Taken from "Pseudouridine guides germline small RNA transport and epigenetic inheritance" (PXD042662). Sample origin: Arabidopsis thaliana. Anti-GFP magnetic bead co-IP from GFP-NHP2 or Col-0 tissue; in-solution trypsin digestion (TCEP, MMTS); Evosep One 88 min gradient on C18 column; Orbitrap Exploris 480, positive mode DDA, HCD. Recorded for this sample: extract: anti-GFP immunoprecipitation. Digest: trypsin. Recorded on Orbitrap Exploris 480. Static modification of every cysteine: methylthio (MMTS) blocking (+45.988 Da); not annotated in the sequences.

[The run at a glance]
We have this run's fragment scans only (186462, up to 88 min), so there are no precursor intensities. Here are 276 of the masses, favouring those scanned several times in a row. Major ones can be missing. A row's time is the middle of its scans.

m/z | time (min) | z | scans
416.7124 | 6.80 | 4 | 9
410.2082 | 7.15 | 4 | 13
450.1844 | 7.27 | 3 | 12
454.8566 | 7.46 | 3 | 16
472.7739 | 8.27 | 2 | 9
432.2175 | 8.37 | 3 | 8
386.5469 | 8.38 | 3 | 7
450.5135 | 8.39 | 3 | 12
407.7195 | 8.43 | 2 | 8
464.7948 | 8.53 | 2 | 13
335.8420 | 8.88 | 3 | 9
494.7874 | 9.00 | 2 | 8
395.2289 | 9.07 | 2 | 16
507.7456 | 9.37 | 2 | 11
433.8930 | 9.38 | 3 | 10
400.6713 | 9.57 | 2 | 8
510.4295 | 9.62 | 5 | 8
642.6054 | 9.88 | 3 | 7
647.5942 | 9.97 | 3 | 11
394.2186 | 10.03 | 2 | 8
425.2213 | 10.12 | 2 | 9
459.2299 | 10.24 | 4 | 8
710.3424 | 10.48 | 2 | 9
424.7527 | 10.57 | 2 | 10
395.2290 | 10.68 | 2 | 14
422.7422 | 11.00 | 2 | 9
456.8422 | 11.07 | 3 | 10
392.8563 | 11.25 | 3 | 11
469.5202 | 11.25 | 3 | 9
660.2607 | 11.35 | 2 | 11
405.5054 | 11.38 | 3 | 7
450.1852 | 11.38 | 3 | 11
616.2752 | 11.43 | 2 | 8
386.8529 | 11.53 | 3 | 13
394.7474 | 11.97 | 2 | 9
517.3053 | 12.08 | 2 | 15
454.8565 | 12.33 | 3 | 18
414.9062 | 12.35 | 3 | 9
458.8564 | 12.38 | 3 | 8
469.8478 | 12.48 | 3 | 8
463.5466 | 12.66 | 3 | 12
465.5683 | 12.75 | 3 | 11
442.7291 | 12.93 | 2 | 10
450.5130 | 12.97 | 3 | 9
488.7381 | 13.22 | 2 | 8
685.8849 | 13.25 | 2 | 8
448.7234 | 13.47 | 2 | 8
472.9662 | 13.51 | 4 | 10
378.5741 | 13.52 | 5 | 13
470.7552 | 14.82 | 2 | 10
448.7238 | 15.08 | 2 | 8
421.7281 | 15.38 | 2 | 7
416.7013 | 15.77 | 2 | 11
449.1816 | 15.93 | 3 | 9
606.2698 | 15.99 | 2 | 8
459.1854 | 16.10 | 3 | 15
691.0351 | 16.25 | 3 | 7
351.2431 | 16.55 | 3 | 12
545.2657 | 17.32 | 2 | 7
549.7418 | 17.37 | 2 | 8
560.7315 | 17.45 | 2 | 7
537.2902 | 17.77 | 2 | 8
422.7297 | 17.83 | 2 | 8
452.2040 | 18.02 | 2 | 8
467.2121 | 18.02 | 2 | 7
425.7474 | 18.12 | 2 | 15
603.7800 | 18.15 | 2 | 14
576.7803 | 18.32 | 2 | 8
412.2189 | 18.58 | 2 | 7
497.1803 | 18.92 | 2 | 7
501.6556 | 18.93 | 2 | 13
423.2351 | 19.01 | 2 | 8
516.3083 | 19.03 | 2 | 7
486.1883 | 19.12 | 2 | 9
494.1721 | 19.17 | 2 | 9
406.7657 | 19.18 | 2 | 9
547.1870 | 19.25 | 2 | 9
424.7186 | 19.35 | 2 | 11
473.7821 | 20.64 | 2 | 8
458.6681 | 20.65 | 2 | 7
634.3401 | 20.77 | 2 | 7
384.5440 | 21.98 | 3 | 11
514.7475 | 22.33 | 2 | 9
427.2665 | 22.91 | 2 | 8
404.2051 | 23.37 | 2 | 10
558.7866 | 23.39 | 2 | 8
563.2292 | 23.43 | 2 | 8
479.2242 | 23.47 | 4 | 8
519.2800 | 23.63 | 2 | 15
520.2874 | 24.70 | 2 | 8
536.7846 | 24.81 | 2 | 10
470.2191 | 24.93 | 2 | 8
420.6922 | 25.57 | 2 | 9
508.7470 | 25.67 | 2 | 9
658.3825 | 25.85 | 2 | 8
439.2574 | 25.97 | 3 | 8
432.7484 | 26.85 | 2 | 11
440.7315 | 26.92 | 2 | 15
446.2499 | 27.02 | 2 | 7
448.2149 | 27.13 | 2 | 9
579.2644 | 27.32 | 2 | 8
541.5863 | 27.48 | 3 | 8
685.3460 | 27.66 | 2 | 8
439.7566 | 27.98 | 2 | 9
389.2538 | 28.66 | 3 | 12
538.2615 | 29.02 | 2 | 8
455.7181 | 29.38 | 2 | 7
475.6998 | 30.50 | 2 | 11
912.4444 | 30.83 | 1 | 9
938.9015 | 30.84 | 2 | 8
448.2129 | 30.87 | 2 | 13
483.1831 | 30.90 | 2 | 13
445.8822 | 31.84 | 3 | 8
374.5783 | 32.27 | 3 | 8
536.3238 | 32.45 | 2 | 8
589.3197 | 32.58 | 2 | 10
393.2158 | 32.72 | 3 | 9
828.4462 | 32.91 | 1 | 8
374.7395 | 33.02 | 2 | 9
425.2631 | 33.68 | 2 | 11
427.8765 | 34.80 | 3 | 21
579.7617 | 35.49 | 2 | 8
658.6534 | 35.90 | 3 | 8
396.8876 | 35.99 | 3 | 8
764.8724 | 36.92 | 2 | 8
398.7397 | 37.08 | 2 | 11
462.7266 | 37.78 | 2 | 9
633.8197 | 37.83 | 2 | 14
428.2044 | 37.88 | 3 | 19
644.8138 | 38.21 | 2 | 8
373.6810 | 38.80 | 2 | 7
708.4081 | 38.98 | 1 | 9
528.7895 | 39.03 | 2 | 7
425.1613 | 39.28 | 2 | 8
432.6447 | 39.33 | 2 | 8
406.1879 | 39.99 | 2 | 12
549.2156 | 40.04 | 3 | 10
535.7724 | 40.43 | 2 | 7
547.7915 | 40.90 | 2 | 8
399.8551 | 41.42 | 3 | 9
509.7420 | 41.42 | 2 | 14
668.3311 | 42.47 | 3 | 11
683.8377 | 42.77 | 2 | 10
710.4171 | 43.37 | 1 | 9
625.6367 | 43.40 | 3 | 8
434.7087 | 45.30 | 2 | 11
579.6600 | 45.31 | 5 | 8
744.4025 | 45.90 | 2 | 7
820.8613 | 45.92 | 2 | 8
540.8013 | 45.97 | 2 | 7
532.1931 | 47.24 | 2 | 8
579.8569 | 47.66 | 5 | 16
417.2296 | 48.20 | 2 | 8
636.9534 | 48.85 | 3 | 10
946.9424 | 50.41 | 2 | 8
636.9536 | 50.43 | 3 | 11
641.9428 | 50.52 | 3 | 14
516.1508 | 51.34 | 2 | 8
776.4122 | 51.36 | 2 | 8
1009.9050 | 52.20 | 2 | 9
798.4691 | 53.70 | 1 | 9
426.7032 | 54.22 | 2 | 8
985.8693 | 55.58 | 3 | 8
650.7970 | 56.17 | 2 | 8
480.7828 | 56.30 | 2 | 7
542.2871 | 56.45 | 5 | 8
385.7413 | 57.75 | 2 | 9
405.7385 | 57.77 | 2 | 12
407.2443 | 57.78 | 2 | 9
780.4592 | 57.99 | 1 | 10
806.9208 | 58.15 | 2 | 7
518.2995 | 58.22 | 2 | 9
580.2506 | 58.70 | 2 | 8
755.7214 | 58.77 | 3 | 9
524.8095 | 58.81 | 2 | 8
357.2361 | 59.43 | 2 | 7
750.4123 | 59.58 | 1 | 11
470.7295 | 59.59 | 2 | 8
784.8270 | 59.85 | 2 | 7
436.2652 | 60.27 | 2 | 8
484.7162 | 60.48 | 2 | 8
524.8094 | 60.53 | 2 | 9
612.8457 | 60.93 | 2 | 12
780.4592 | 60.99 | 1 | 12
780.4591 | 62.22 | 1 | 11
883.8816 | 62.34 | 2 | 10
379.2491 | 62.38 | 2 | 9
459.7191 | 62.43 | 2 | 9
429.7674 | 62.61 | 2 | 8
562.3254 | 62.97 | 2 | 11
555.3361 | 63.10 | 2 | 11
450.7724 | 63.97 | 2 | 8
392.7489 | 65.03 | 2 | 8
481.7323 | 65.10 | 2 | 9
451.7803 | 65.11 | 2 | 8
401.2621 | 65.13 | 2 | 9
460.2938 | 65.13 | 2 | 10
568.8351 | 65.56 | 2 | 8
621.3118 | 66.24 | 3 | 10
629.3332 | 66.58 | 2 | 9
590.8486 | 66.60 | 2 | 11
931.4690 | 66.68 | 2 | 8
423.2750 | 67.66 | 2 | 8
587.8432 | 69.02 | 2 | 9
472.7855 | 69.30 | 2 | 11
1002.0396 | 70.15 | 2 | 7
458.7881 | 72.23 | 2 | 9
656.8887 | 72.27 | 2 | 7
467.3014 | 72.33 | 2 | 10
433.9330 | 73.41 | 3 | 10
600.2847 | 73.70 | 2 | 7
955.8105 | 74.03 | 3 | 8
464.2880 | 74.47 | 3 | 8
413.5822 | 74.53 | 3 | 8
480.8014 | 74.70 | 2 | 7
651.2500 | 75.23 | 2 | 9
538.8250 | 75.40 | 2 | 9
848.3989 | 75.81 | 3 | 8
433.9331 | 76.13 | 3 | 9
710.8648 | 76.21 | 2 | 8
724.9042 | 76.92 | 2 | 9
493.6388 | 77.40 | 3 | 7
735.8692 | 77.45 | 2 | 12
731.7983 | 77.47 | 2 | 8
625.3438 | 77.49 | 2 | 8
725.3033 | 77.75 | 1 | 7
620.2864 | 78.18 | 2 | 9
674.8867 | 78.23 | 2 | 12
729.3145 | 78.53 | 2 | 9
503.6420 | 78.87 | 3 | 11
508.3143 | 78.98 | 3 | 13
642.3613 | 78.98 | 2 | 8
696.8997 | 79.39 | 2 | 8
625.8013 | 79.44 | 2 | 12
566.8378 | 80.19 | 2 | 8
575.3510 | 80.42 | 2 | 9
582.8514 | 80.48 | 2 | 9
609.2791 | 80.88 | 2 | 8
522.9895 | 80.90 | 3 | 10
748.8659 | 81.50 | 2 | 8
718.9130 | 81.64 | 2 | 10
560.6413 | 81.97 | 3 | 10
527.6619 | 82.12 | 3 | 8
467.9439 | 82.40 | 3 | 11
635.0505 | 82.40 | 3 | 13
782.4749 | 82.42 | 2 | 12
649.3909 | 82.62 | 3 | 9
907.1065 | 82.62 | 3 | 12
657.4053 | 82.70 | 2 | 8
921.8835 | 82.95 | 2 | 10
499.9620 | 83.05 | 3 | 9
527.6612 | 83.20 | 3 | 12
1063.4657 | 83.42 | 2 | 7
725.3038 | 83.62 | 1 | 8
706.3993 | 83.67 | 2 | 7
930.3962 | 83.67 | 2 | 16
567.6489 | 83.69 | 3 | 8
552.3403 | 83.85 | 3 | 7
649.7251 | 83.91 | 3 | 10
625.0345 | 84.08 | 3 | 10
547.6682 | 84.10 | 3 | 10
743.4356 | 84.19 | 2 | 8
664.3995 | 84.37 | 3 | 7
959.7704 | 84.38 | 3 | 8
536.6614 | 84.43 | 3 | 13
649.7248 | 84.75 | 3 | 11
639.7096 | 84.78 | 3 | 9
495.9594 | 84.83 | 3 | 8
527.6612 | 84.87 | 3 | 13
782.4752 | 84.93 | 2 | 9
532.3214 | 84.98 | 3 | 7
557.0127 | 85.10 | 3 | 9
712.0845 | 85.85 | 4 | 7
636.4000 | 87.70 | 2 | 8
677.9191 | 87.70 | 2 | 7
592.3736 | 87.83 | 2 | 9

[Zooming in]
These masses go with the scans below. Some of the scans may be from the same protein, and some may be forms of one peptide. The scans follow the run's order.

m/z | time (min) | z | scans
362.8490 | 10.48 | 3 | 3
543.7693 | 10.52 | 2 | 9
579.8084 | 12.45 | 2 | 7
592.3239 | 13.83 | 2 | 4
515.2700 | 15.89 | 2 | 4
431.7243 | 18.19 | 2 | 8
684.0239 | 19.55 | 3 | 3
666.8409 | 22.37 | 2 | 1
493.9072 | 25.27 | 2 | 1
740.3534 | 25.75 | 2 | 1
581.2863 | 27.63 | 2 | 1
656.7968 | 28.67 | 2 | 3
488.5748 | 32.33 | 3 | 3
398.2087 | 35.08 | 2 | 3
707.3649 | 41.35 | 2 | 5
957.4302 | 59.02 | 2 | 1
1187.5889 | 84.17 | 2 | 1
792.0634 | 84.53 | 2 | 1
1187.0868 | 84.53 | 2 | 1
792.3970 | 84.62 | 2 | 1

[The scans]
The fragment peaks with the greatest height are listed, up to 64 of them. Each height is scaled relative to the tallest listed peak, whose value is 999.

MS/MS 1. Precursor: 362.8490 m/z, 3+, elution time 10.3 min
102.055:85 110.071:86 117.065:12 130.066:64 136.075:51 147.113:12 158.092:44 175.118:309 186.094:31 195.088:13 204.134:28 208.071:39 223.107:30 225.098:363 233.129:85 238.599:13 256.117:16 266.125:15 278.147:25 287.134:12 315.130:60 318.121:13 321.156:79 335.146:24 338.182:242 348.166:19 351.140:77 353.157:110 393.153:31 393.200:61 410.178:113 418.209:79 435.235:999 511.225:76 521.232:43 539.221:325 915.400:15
Fragment ions: 175.118 is y1 +R | 338.182 is y2 +Y | 435.235 is y3 +P | 225.098 is b2 +SH | 353.157 is b3 +Q | 410.178 is b4 +G | 539.221 is b5 +E | 158.092 is y1-NH3 | 321.156 is y2-NH3 | 418.209 is y3-NH3 | 335.146 is b3-H2O | 393.153 is b4-NH3 | 511.225 is a5 | 266.125 is internal-HQ | 315.130 is internal-QGE | 102.055 is imm. E | 110.071 is imm. H | 136.075 is imm. Y
Sequence: SHQGEIPYR (99%)
Protein: Ferredoxin--NADP reductase, leaf isozyme 2, chloroplastic (LFNR2, Q8W493)

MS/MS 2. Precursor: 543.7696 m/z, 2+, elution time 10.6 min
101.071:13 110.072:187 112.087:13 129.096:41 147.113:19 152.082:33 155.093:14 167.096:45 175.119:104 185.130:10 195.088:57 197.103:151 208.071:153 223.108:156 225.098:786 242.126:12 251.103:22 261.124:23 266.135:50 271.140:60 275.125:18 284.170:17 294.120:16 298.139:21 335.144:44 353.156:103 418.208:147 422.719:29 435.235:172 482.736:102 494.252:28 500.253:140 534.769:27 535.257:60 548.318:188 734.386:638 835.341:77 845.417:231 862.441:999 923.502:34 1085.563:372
Same neutral mass as scan 1, at another charge and at about the same time. Shared peaks include scan 1's b2, b3, y1 and y3.
Fragment ions: 175.119 is y1 +R | 435.235 is y3 +PY | 548.318 is y4 +I | 734.386 is y6 +GE | 862.441 is y7 +Q | 500.253 is y8++ +H | 225.098 is b2 +SH | 353.156 is b3 +Q | 418.208 is y3-NH3 | 845.417 is y7-NH3 | 422.719 is y7-H2O++ | 335.144 is b3-H2O | 197.103 is a2 | 534.769 is p-H2O++ | 535.257 is p-NH3++ | 261.124 is internal-PY | 101.071 is imm. Q | 110.072 is imm. H | 112.087 is imm. R-NH3
Sequence: SHQGEIPYR (99%)
Protein: Ferredoxin--NADP reductase, leaf isozyme 2, chloroplastic (LFNR2, Q8W493)

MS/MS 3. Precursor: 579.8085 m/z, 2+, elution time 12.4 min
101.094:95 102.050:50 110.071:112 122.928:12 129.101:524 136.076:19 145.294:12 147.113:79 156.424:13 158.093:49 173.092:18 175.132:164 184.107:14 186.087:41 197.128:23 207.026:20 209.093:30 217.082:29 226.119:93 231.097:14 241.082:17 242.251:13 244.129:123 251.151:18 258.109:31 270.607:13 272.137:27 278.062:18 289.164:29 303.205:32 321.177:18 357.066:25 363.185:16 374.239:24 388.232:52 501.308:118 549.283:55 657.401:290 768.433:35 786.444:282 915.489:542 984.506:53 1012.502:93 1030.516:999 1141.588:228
Fragment ions: 289.164 is y2 +NR | 388.232 is y3 +V | 501.308 is y4 +I | 657.401 is y6 +GV | 786.444 is y7 +E | 915.489 is y8 +E | 1030.516 is y9 +N[+0.9840] | 244.129 is b2 +KN[+0.9840] | 984.506 is b9 | 158.093 is y1-NH3 | 272.137 is y2-NH3 | 768.433 is y7-H2O | 1012.502 is y9-H2O | 226.119 is b2-H2O
Sequence: KN[+0.9840]EEGVIVNR (99%)
Protein: Ferredoxin--NADP reductase, leaf isozyme 2, chloroplastic (LFNR2, Q8W493)

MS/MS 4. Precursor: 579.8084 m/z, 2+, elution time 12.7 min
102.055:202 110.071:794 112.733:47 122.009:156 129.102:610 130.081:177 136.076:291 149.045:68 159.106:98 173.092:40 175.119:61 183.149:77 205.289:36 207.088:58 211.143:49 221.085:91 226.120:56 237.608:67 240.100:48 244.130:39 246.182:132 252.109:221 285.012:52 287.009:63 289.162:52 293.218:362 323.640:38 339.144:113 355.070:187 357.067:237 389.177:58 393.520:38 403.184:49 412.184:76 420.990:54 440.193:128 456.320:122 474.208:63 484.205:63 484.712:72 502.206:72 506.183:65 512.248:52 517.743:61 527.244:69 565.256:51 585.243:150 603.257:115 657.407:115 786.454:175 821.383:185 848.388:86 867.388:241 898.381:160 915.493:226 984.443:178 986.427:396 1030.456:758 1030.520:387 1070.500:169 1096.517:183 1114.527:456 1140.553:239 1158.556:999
The same precursor as scan 3 and at about the same time. Recurring here: scan 3's b2, y2, y6, y7, y8 and y9.
Fragment ions: 175.119 is y1 +R | 289.162 is y2 +N | 657.407 is y6 | 786.454 is y7 +E | 915.493 is y8 +E | 1030.520 is y9 +N[+0.9840] | 244.130 is b2 +KN[+0.9840] | 226.120 is b2-H2O | 484.205 is b4-H2O | 102.055 is imm. E
Sequence: KN[+0.9840]EEGVIVNR (90%)
Protein: Ferredoxin--NADP reductase, leaf isozyme 2, chloroplastic (LFNR2, Q8W493)

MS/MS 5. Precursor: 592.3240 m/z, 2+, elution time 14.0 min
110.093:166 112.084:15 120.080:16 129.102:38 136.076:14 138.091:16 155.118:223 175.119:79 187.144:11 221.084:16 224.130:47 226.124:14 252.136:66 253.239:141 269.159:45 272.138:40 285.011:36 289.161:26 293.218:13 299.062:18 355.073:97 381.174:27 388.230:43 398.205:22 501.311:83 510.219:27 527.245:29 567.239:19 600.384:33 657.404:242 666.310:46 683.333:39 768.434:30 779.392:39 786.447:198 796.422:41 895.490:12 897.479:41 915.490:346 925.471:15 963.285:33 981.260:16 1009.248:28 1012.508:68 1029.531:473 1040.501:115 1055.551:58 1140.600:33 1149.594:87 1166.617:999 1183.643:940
Against scan 3, this peptide measures about 25.03 Da heavier. Recurring here: scan 3's y2, y3, y4, y6, y7 and y8. Moved by the same mass: that scan's b2 to 269.159.
Fragment ions: 175.119 is y1 +R | 289.161 is y2 +N | 388.230 is y3 +V | 501.311 is y4 +I | 600.384 is y5 +V | 657.404 is y6 +G | 786.447 is y7 +E | 915.490 is y8 +E | 1029.531 is y9 +N | 155.118 is b1 +[+26.0157]-K | 269.159 is b2 +N | 398.205 is b3 +E | 527.245 is b4 +E | 683.333 is b6 +GV | 796.422 is b7 +I | 895.490 is b8 +V | 272.138 is y2-NH3 | 768.434 is y7-H2O | 897.479 is y8-H2O | 1012.508 is y9-NH3 | 252.136 is b2-NH3 | 381.174 is b3-NH3 | 510.219 is b4-NH3 | 567.239 is b5-NH3 | 666.310 is b6-NH3 | 779.392 is b7-NH3 | 1183.643 is p
Sequence: [+26.0157]-KNEEGVIVNR (90%)
Protein: Ferredoxin--NADP reductase, leaf isozyme 2, chloroplastic (LFNR2, Q8W493)

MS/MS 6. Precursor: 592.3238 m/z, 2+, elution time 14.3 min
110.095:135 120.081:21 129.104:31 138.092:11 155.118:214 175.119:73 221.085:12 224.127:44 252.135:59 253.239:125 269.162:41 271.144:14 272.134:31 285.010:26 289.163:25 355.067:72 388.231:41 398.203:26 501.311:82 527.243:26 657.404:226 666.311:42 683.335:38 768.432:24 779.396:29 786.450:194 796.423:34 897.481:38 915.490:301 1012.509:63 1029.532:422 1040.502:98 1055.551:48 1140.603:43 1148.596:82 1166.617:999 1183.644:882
Same precursor as scan 5 and at about the same time. The peaks in common include that scan's y1, y2, y3, y4, y6, y7, y8 and y9.
Fragment ions: 175.119 is y1 +R | 289.163 is y2 +N | 388.231 is y3 +V | 501.311 is y4 +I | 657.404 is y6 +GV | 786.450 is y7 +E | 915.490 is y8 +E | 1029.532 is y9 +N | 155.118 is b1 +[+26.0157]-K | 269.162 is b2 +N | 398.203 is b3 +E | 527.243 is b4 +E | 683.335 is b6 +GV | 796.423 is b7 +I | 272.134 is y2-NH3 | 768.432 is y7-H2O | 897.481 is y8-H2O | 1012.509 is y9-NH3 | 252.135 is b2-NH3 | 666.311 is b6-NH3 | 779.396 is b7-NH3 | 1183.644 is p
Sequence: [+26.0157]-KNEEGVIVNR (90%)
Protein: Ferredoxin--NADP reductase, leaf isozyme 2, chloroplastic (LFNR2, Q8W493)

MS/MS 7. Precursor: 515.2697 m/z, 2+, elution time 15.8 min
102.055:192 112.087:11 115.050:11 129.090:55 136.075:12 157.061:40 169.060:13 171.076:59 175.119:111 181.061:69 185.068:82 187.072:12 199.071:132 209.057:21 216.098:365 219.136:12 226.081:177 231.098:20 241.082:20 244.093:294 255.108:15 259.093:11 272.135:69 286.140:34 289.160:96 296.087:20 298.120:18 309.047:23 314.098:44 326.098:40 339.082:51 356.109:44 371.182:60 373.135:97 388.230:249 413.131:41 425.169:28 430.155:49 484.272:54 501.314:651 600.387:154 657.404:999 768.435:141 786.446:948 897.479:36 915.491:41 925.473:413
Relative to scan 4, this peptide measures about 129.08 Da lighter. The peaks in common include scan 4's y1, y2, y6, y7 and y8.
Fragment ions: 175.119 is y1 +R | 289.160 is y2 +N | 388.230 is y3 +V | 501.314 is y4 +I | 600.387 is y5 +V | 657.404 is y6 +G | 786.446 is y7 +E | 915.491 is y8 +E | 244.093 is b2 +NE | 373.135 is b3 +E | 430.155 is b4 +G | 272.135 is y2-NH3 | 768.435 is y7-H2O | 897.479 is y8-H2O | 226.081 is b2-H2O | 356.109 is b3-NH3 | 413.131 is b4-NH3 | 216.098 is a2 | 169.060 is internal-EG-H2O | 187.072 is internal-EG | 231.098 is internal-EE-CO | 241.082 is internal-EE-H2O | 259.093 is internal-EE | 286.140 is internal-EGV | 102.055 is imm. E | 112.087 is imm. R-NH3
Sequence: NEEGVIVNR (99%)
Protein: Ferredoxin--NADP reductase, leaf isozyme 2, chloroplastic (LFNR2, Q8W493)

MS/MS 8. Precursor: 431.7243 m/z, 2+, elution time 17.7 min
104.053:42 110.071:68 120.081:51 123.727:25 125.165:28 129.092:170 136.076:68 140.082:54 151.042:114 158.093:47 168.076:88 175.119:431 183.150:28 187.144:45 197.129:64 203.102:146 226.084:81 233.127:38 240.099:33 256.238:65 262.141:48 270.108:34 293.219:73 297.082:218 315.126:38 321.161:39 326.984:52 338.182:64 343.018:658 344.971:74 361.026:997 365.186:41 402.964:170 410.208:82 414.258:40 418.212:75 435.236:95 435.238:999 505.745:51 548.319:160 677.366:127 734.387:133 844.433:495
Against scan 2, this peptide measures about 224.09 Da lighter. The peaks in common include scan 2's y1, y3, y4 and y6.
Fragment ions: 175.119 is y1 +R | 338.182 is y2 +Y | 435.236 is y3 +P | 548.319 is y4 +I | 677.366 is y5 +E | 734.387 is y6 +G | 315.126 is b3 +QGE | 418.212 is y3-NH3 | 168.076 is b2-H2O | 410.208 is b4-H2O | 158.093 is a2 | 136.076 is imm. Y
Sequence: QGEIPYR (99%)
Protein: Ferredoxin--NADP reductase, leaf isozyme 2, chloroplastic (LFNR2, Q8W493)

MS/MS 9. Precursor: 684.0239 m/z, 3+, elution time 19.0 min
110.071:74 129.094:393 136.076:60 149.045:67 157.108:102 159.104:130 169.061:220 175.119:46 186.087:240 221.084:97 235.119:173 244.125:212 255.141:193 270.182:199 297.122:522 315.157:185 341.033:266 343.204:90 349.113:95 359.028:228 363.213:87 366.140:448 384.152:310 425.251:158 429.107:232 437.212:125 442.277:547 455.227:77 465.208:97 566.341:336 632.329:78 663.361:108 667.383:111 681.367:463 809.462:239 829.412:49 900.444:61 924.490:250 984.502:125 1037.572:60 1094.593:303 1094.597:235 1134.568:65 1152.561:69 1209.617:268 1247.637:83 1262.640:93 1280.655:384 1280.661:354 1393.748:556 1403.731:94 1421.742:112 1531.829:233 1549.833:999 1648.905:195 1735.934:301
Fragment ions: 566.341 is y5 | 681.367 is y6 +N[+0.9840] | 809.462 is y7 +K | 924.490 is y8 +D | 1037.572 is y9 +I | 1094.597 is y10 +G | 1209.617 is y11 +D | 1280.661 is y12 +A | 1393.748 is y13 +I | 1549.833 is y15 +GV | 1648.905 is y16 +V | 1735.934 is y17 +S | 363.213 is y3-H2O | 1262.640 is y12-H2O | 1531.829 is y15-H2O | 169.061 is b2-H2O | 297.122 is b3-H2O | 384.152 is b4-H2O | 186.087 is internal-GQ | 235.119 is internal-PH | 270.182 is internal-GVI | 110.071 is imm. H
Sequence: EGQSVGVIADGIDKN[+0.9840]GKPHK (99%)
Protein: Ferredoxin--NADP reductase, leaf isozyme 2, chloroplastic (LFNR2, Q8W493)

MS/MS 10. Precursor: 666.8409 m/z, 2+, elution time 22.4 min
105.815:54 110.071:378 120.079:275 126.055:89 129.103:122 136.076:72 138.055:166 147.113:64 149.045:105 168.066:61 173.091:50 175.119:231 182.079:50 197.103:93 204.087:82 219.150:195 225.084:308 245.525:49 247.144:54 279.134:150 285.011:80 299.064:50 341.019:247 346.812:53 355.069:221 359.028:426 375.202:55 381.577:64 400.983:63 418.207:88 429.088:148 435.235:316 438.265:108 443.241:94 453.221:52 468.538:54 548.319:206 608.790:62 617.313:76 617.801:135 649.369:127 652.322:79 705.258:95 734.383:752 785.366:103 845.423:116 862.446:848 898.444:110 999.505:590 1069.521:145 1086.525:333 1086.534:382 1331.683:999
Compared with scan 1, the neutral mass is about 246.14 Da heavier. Shared peaks include that scan's y1 and y3. Shifted by that mass: scan 1's b5 to 785.366 (b7 here).
Fragment ions: 175.119 is y1 +R | 435.235 is y3 +PY | 548.319 is y4 +I | 734.383 is y6 +GE | 862.446 is y7 +Q | 999.505 is y8 +H | 1086.534 is y9 +S | 247.144 is b2 +VF | 785.366 is b7 | 898.444 is b8 +I | 418.207 is y3-NH3 | 845.423 is y7-NH3 | 608.790 is y10-NH3++ | 453.221 is b4-H2O | 219.150 is a2 | 110.071 is imm. H | 120.079 is imm. F | 136.076 is imm. Y
Sequence: VFSHQGEIPYR (99%)
Protein: Ferredoxin--NADP reductase, leaf isozyme 2, chloroplastic (LFNR2, Q8W493)

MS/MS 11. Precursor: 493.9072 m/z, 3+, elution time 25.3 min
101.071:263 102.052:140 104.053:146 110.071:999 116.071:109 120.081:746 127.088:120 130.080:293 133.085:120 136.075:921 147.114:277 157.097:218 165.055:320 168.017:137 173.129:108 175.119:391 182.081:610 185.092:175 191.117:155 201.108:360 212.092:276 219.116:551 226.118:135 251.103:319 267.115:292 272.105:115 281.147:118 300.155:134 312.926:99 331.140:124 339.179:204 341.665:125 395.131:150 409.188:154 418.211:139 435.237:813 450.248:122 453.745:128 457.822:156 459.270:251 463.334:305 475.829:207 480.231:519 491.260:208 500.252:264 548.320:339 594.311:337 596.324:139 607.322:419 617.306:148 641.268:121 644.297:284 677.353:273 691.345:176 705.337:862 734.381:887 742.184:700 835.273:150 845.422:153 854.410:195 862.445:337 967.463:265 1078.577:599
Compared with scan 10, the neutral mass is about 147.03 Da heavier. Recurring here: that scan's y1, y3, y4, y6 and y7.
Fragment ions: 175.119 is y1 +R | 435.237 is y3 +PY | 548.320 is y4 +I | 734.381 is y6 +GE | 862.445 is y7 +Q | 500.252 is y8++ +H | 617.306 is y10++ +FS | 418.211 is y3-NH3 | 845.422 is y7-NH3 | 644.297 is b11-H2O++ | 219.116 is a2 | 300.155 is internal-GEI | 101.071 is imm. Q | 104.053 is imm. M | 110.071 is imm. H | 120.081 is imm. F | 136.075 is imm. Y
Sequence: M[+15.9949]VFSHQGEIPYR (99%)
Protein: Ferredoxin--NADP reductase, leaf isozyme 2, chloroplastic (LFNR2, Q8W493)

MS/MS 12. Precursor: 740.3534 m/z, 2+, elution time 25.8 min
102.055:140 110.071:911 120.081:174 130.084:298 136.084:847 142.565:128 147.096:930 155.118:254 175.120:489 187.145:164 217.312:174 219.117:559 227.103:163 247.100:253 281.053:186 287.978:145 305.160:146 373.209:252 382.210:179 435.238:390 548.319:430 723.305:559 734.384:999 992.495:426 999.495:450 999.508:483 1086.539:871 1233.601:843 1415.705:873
The same neutral mass as scan 11, in a different charge state and at about the same time. Shared peaks include that scan's y1, y3, y4 and y6.
Fragment ions: 175.120 is y1 +R | 435.238 is y3 +PY | 548.319 is y4 +I | 734.384 is y6 +GE | 999.495 is y8 +HQ | 1086.539 is y9 +S | 1233.601 is y10 +F | 219.117 is a2 | 102.055 is imm. E | 110.071 is imm. H | 120.081 is imm. F
Sequence: M[+15.9949]VFSHQGEIPYR (99%)
Protein: Ferredoxin--NADP reductase, leaf isozyme 2, chloroplastic (LFNR2, Q8W493)

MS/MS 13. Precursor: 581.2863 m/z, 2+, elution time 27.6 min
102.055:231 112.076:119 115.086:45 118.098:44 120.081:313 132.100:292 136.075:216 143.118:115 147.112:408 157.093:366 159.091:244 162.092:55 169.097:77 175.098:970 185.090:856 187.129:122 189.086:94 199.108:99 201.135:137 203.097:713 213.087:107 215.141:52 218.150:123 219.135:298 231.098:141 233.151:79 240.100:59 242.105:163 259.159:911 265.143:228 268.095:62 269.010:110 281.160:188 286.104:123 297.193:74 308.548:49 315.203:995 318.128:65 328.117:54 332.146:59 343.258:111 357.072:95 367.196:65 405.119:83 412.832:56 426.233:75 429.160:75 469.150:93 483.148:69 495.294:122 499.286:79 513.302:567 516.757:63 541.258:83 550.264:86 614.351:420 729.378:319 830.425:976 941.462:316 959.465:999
Fragment ions: 147.112 is y1 +K | 218.150 is y2 +A | 315.203 is y3 +P | 513.302 is y5 +PT | 614.351 is y6 +T | 729.378 is y7 +D | 830.425 is y8 +T | 959.465 is y9 +E | 332.146 is b3 +TTE | 297.193 is y3-H2O | 495.294 is y5-H2O | 941.462 is y9-H2O | 185.090 is b2-H2O | 169.097 is internal-PA | 199.108 is internal-TP | 213.087 is internal-TE-H2O | 231.098 is internal-TE | 318.128 is internal-TDT | 367.196 is internal-PTPA | 102.055 is imm. E
Sequence: TTETDTPTPAK (99%)
Protein: Ferredoxin--NADP reductase, leaf isozyme 2, chloroplastic (LFNR2, Q8W493)

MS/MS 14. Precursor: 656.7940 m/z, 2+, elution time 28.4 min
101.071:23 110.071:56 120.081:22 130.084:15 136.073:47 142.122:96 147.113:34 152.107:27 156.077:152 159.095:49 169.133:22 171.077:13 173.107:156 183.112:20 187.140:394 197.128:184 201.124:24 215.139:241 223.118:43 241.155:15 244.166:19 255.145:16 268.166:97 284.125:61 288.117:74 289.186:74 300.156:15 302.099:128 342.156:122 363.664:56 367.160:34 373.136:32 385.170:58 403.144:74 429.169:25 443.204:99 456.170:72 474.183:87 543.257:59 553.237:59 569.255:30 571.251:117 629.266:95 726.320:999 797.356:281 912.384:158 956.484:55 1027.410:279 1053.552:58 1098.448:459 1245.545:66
Fragment ions: 156.077 is y1 +H | 342.156 is y2 +W | 443.204 is y3 +T | 629.266 is y5 +GE | 726.320 is y6 +P | 363.664 is y6++ | 797.356 is y7 +A | 912.384 is y8 +D | 1027.410 is y9 +D | 1098.448 is y10 +A | 215.139 is b2 +IT | 197.128 is b2-H2O | 268.166 is b3-H2O | 569.255 is b6-H2O | 284.125 is internal-DAP | 288.117 is internal-TAD | 302.099 is internal-ADD | 373.136 is internal-ADDA | 385.170 is internal-PGET | 403.144 is internal-TADD | 571.251 is internal-PGETW | 110.071 is imm. H
Sequence: ITADDAPGETWH (99%)
Protein: Ferredoxin--NADP reductase, leaf isozyme 2, chloroplastic (LFNR2, Q8W493)

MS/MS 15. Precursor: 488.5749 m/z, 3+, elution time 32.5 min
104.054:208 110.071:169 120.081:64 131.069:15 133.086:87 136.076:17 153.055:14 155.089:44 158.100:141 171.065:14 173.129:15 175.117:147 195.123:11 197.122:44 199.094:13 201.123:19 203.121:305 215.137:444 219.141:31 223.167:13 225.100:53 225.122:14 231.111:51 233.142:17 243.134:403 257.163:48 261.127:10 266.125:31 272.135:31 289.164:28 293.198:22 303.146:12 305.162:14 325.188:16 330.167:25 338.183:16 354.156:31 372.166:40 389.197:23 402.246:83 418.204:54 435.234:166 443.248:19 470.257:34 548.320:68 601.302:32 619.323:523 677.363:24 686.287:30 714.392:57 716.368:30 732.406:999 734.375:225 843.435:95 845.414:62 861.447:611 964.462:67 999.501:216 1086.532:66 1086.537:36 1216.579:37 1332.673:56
Against scan 12, this peptide measures about 15.99 Da lighter. The peaks in common include that scan's y1, y3, y4, y6, y8 and y9.
Fragment ions: 175.117 is y1 +R | 338.183 is y2 +Y | 435.234 is y3 +P | 548.320 is y4 +I | 677.363 is y5 +E | 734.375 is y6 +G | 999.501 is y8 +HQ | 1086.532 is y9 +S | 1332.673 is y11 +VF | 418.204 is y3-NH3 | 716.368 is y6-H2O | 845.414 is y7-NH3 | 1216.579 is y10-NH3 | 203.121 is a2 | 354.156 is internal-FSH-H2O | 372.166 is internal-FSH | 104.054 is imm. M | 110.071 is imm. H | 120.081 is imm. F | 136.076 is imm. Y
Sequence: MVFSHQGEIPYR (99%)
Protein: Ferredoxin--NADP reductase, leaf isozyme 2, chloroplastic (LFNR2, Q8W493)

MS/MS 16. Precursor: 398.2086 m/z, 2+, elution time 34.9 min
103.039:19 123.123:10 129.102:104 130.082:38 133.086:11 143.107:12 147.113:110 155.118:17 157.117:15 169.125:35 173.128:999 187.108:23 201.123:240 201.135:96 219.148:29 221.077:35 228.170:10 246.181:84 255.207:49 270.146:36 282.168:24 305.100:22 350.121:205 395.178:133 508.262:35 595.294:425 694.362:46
Fragment ions: 147.113 is y1 +K | 246.181 is y2 +V | 395.178 is y3 +C | 508.262 is y4 +L | 595.294 is y5 +S | 694.362 is y6 +V | 201.123 is b2 +TV | 129.102 is y1-H2O | 228.170 is y2-H2O | 270.146 is b3-H2O | 173.128 is a2 | 187.108 is internal-VS | 350.121 is internal-SLC
Sequence: TVSLCVK (99%)
Protein: Ferredoxin--NADP reductase, leaf isozyme 2, chloroplastic (LFNR2, Q8W493) (or a close relative)

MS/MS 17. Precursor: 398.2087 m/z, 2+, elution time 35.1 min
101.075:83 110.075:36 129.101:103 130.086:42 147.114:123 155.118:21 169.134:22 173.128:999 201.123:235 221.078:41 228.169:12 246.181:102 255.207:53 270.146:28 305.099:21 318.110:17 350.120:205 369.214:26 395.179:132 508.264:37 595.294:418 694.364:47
The same precursor as scan 16 and at about the same time. The peaks in common include that scan's b2, y1, y2, y3, y4, y5 and y6.
Fragment ions: 147.114 is y1 +K | 246.181 is y2 +V | 395.179 is y3 +C | 508.264 is y4 +L | 595.294 is y5 +S | 694.364 is y6 +V | 201.123 is b2 +TV | 129.101 is y1-H2O | 130.086 is y1-NH3 | 228.169 is y2-H2O | 270.146 is b3-H2O | 173.128 is a2 | 350.120 is internal-SLC
Sequence: TVSLCVK (99%)
Protein: Ferredoxin--NADP reductase, leaf isozyme 2, chloroplastic (LFNR2, Q8W493) (or a close relative)

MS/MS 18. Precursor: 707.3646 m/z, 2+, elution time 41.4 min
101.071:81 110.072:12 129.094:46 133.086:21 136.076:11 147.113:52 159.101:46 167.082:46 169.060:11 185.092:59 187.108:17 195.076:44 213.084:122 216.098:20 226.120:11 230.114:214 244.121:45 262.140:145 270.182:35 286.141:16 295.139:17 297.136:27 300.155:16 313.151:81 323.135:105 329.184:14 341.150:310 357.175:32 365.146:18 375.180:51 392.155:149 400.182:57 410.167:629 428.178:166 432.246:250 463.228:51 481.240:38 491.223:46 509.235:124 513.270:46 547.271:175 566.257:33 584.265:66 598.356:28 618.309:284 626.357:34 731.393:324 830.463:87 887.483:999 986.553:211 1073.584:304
Fragment ions: 147.113 is y1 +K | 262.140 is y2 +D | 432.246 is y4 +GI | 547.271 is y5 +D | 618.309 is y6 +A | 731.393 is y7 +I | 830.463 is y8 +V | 887.483 is y9 +G | 986.553 is y10 +V | 1073.584 is y11 +S | 428.178 is b4 | 584.265 is b6 +VG | 195.076 is b2-H2O | 323.135 is b3-H2O | 410.167 is b4-H2O | 509.235 is b5-H2O | 566.257 is b6-H2O | 185.092 is a2 | 313.151 is a3 | 400.182 is a4 | 187.108 is internal-SV | 216.098 is internal-QS | 270.182 is internal-GVI | 286.141 is internal-DGI | 300.155 is internal-IAD | 357.175 is internal-IADG | 101.071 is imm. Q
Sequence: [+26.0157]-EGQSVGVIADGIDK (85%)
Protein: Ferredoxin--NADP reductase, leaf isozyme 2, chloroplastic (LFNR2, Q8W493)

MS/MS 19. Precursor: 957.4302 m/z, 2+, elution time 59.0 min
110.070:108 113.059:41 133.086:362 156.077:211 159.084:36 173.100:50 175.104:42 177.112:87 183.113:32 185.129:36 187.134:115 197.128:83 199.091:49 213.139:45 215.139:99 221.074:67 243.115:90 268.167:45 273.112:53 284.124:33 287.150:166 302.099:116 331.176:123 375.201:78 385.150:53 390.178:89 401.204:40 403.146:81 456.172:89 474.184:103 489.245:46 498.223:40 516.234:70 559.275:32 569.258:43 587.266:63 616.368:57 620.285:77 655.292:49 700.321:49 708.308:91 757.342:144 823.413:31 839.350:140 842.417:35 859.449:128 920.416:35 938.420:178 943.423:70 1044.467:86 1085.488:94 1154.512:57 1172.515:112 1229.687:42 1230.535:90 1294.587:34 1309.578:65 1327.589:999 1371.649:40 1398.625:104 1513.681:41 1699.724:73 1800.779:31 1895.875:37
Relative to scan 14, this peptide measures about 601.27 Da heavier. Recurring here: that scan's b2 and y1. Moved by the same mass: that scan's y2 to 943.423 (y7 here), y3 to 1044.467 (y8 here), y5 to 1230.535 (y10 here), y6 to 1327.589 (y11 here), y7 to 1398.625 (y12 here).
Fragment ions: 156.077 is y1 +H | 390.178 is y3 +FS | 489.245 is y4 +V | 620.285 is y5 +M | 757.342 is y6 +H | 943.423 is y7 +W | 1044.467 is y8 +T | 1230.535 is y10 +GE | 1327.589 is y11 +P | 1398.625 is y12 +A | 1699.724 is y15 +ADD | 1800.779 is y16 +T | 215.139 is b2 +IT | 401.204 is b4 +AD | 516.234 is b5 +D | 587.266 is b6 +A | 1294.587 is b12 | 1309.578 is y11-H2O | 655.292 is y11-H2O++ | 197.128 is b2-H2O | 268.167 is b3-H2O | 498.223 is b5-H2O | 569.258 is b6-H2O | 559.275 is a6 | 284.124 is internal-DAP | 302.099 is internal-ADD | 403.146 is internal-TADD | 708.308 is internal-PGETWH | 110.070 is imm. H
Sequence: ITADDAPGETWHMVFSH (99%)
Protein: Ferredoxin--NADP reductase, leaf isozyme 2, chloroplastic (LFNR2, Q8W493)

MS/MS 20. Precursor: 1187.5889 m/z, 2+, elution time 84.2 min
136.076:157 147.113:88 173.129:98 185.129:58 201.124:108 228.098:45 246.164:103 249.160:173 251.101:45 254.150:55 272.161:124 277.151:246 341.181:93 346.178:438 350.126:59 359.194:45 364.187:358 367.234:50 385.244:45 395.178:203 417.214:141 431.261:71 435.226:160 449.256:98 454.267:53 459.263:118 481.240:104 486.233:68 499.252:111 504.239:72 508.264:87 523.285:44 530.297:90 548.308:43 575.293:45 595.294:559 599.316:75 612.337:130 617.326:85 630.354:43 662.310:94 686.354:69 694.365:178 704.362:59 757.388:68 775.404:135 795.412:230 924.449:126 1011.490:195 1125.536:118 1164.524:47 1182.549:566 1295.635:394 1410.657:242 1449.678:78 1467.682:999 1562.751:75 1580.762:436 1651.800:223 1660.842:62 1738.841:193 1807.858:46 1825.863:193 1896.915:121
Fragment ions: 147.113 is y1 +K | 395.178 is y3 +CV | 508.264 is y4 +L | 595.294 is y5 +S | 694.365 is y6 +V | 795.412 is y7 +T | 924.449 is y8 +E | 1011.490 is y9 +S | 1125.536 is y10 +N | 1182.549 is y11 +G | 1295.635 is y12 +L | 1410.657 is y13 +D | 1467.682 is y14 +G | 1580.762 is y15 +L | 1651.800 is y16 +A | 1738.841 is y17 +S | 1825.863 is y18 +S | 1896.915 is y19 +A | 277.151 is b2 +LY | 364.187 is b3 +S | 548.308 is b5 +IA | 1164.524 is y11-H2O | 1449.678 is y14-H2O | 1562.751 is y15-H2O | 1807.858 is y18-H2O | 346.178 is b3-H2O | 459.263 is b4-H2O | 530.297 is b5-H2O | 617.326 is b6-H2O | 704.362 is b7-H2O | 775.404 is b8-H2O | 249.160 is a2 | 173.129 is internal-SI-CO | 185.129 is internal-IA | 201.124 is internal-SI | 251.101 is internal-YS | 254.150 is internal-SIA-H2O | 272.161 is internal-SIA | 359.194 is internal-SIAS | 435.226 is internal-YSIA | 136.076 is imm. Y
Sequence: LYSIASSALGDLGNSETVSLCVK picked at isotope +1 (99%)
Protein: Ferredoxin--NADP reductase, leaf isozyme 2, chloroplastic (LFNR2, Q8W493)

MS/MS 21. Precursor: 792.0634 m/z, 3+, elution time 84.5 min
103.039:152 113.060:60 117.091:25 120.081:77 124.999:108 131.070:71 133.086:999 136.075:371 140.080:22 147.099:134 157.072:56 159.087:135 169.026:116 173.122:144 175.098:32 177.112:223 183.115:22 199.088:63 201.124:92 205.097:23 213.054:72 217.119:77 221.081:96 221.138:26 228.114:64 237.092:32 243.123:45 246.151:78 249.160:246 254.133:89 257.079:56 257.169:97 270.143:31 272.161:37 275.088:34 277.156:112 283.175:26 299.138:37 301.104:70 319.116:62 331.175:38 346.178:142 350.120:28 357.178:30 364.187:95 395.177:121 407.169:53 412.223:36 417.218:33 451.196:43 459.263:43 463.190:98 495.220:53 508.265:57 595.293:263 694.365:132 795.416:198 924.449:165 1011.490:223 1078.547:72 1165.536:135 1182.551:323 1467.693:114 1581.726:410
Fragment ions: 395.177 is y3 +CVK | 508.265 is y4 +L | 595.293 is y5 +S | 694.365 is y6 +V | 795.416 is y7 +T | 924.449 is y8 +E | 1011.490 is y9 +S | 1182.551 is y11 +GN | 1467.693 is y14 +GDL | 277.156 is b2 +LY | 364.187 is b3 +S | 1078.547 is b11 | 1165.536 is y11-NH3 | 346.178 is b3-H2O | 459.263 is b4-H2O | 249.160 is a2 | 272.161 is internal-SIA | 350.120 is internal-SLC | 357.178 is internal-ALGD | 136.075 is imm. Y
Sequence: LYSIASSALGDLGNSETVSLCVK picked at isotope +1 (99%)
Protein: Ferredoxin--NADP reductase, leaf isozyme 2, chloroplastic (LFNR2, Q8W493)

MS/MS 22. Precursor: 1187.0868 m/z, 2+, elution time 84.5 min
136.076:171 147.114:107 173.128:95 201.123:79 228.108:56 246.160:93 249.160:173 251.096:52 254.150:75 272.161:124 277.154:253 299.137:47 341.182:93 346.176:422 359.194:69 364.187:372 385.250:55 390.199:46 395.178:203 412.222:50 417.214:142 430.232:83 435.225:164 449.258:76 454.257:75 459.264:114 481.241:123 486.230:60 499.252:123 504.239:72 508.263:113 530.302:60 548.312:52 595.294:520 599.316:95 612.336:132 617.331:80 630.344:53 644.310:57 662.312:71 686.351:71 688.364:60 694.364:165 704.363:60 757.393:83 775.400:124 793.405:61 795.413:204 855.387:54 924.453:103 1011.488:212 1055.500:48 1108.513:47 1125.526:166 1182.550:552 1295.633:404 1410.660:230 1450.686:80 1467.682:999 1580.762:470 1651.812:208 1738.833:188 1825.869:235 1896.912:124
Against scan 17, the neutral mass is about 1577.76 Da heavier. The peaks in common include scan 17's y1, y3, y4, y5 and y6.
Fragment ions: 147.114 is y1 +K | 395.178 is y3 +CV | 508.263 is y4 +L | 595.294 is y5 +S | 694.364 is y6 +V | 795.413 is y7 +T | 924.453 is y8 +E | 1011.488 is y9 +S | 1125.526 is y10 +N | 1182.550 is y11 +G | 1295.633 is y12 +L | 1410.660 is y13 +D | 1467.682 is y14 +G | 1580.762 is y15 +L | 1651.812 is y16 +A | 1738.833 is y17 +S | 1825.869 is y18 +S | 1896.912 is y19 +A | 277.154 is b2 +LY | 364.187 is b3 +S | 548.312 is b5 +IA | 793.405 is b8 +SSA | 1108.513 is y10-NH3 | 346.176 is b3-H2O | 459.264 is b4-H2O | 530.302 is b5-H2O | 617.331 is b6-H2O | 704.363 is b7-H2O | 775.400 is b8-H2O | 249.160 is a2 | 173.128 is internal-SI-CO | 201.123 is internal-SI | 254.150 is internal-SIA-H2O | 272.161 is internal-SIA | 359.194 is internal-SIAS | 435.225 is internal-YSIA | 136.076 is imm. Y
Sequence: LYSIASSALGDLGNSETVSLCVK (99%)
Protein: Ferredoxin--NADP reductase, leaf isozyme 2, chloroplastic (LFNR2, Q8W493)

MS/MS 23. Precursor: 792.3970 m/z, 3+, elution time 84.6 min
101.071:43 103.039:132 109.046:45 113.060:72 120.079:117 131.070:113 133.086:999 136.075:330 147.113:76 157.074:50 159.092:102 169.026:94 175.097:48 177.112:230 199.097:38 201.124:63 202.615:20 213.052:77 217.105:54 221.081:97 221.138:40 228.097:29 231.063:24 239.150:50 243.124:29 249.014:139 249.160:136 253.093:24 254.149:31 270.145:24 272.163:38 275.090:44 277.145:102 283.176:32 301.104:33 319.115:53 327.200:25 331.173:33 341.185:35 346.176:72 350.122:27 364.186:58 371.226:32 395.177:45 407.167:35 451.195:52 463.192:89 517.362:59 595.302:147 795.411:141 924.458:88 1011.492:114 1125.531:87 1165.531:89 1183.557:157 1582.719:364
Fragment ions: 147.113 is y1 +K | 395.177 is y3 +CV | 595.302 is y5 +SL | 795.411 is y7 +TV | 924.458 is y8 +E | 1011.492 is y9 +S | 1125.531 is y10 +N | 364.186 is b3 +LYS | 1165.531 is y11-NH3 | 346.176 is b3-H2O | 249.160 is a2 | 254.149 is internal-SIA-H2O | 272.163 is internal-SIA | 350.122 is internal-SLC | 136.075 is imm. Y
Sequence: LYSIASSALGDLGNSETVSLCVK picked at isotope +2 (90%)
Protein: Ferredoxin--NADP reductase, leaf isozyme 2, chloroplastic (LFNR2, Q8W493)

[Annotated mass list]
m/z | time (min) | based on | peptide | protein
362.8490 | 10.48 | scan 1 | SHQGEIPYR | LFNR2
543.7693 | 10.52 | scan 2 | SHQGEIPYR | LFNR2
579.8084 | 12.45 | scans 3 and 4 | KN[+0.9840]EEGVIVNR | LFNR2
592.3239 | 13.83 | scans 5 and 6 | [+26.0157]-KNEEGVIVNR | LFNR2
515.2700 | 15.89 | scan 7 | NEEGVIVNR | LFNR2
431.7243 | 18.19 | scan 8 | QGEIPYR | LFNR2
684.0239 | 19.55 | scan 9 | EGQSVGVIADGIDKN[+0.9840]GKPHK | LFNR2
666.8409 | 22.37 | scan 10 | VFSHQGEIPYR | LFNR2
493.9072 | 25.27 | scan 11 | M[+15.9949]VFSHQGEIPYR | LFNR2
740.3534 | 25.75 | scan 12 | M[+15.9949]VFSHQGEIPYR | LFNR2
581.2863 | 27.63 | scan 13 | TTETDTPTPAK | LFNR2
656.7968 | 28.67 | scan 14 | ITADDAPGETWH | LFNR2
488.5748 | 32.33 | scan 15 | MVFSHQGEIPYR | LFNR2
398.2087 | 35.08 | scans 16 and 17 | TVSLCVK | LFNR2 (or a close relative)
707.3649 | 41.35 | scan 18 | [+26.0157]-EGQSVGVIADGIDK | LFNR2
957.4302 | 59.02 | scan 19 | ITADDAPGETWHMVFSH | LFNR2
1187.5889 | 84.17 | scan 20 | LYSIASSALGDLGNSETVSLCVK picked at isotope +1 | LFNR2
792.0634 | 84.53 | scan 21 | LYSIASSALGDLGNSETVSLCVK picked at isotope +1 | LFNR2
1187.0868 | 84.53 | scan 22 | LYSIASSALGDLGNSETVSLCVK | LFNR2
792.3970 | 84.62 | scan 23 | LYSIASSALGDLGNSETVSLCVK picked at isotope +2 | LFNR2

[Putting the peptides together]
- Scans 1, 2, 3, 4, 5, 6, 7, 8, 9, 10, 11, 12, 13, 14, 15, 16, 17, 18, 19, 20, 21, 22 and 23: 13 peptides of Ferredoxin--NADP reductase, leaf isozyme 2, chloroplastic (LFNR2, Q8W493). These scans cover residues 59-69, 77-86, 103-146 and 149-171 of its 369 residues. 1 of the peptides could also come from a close relative.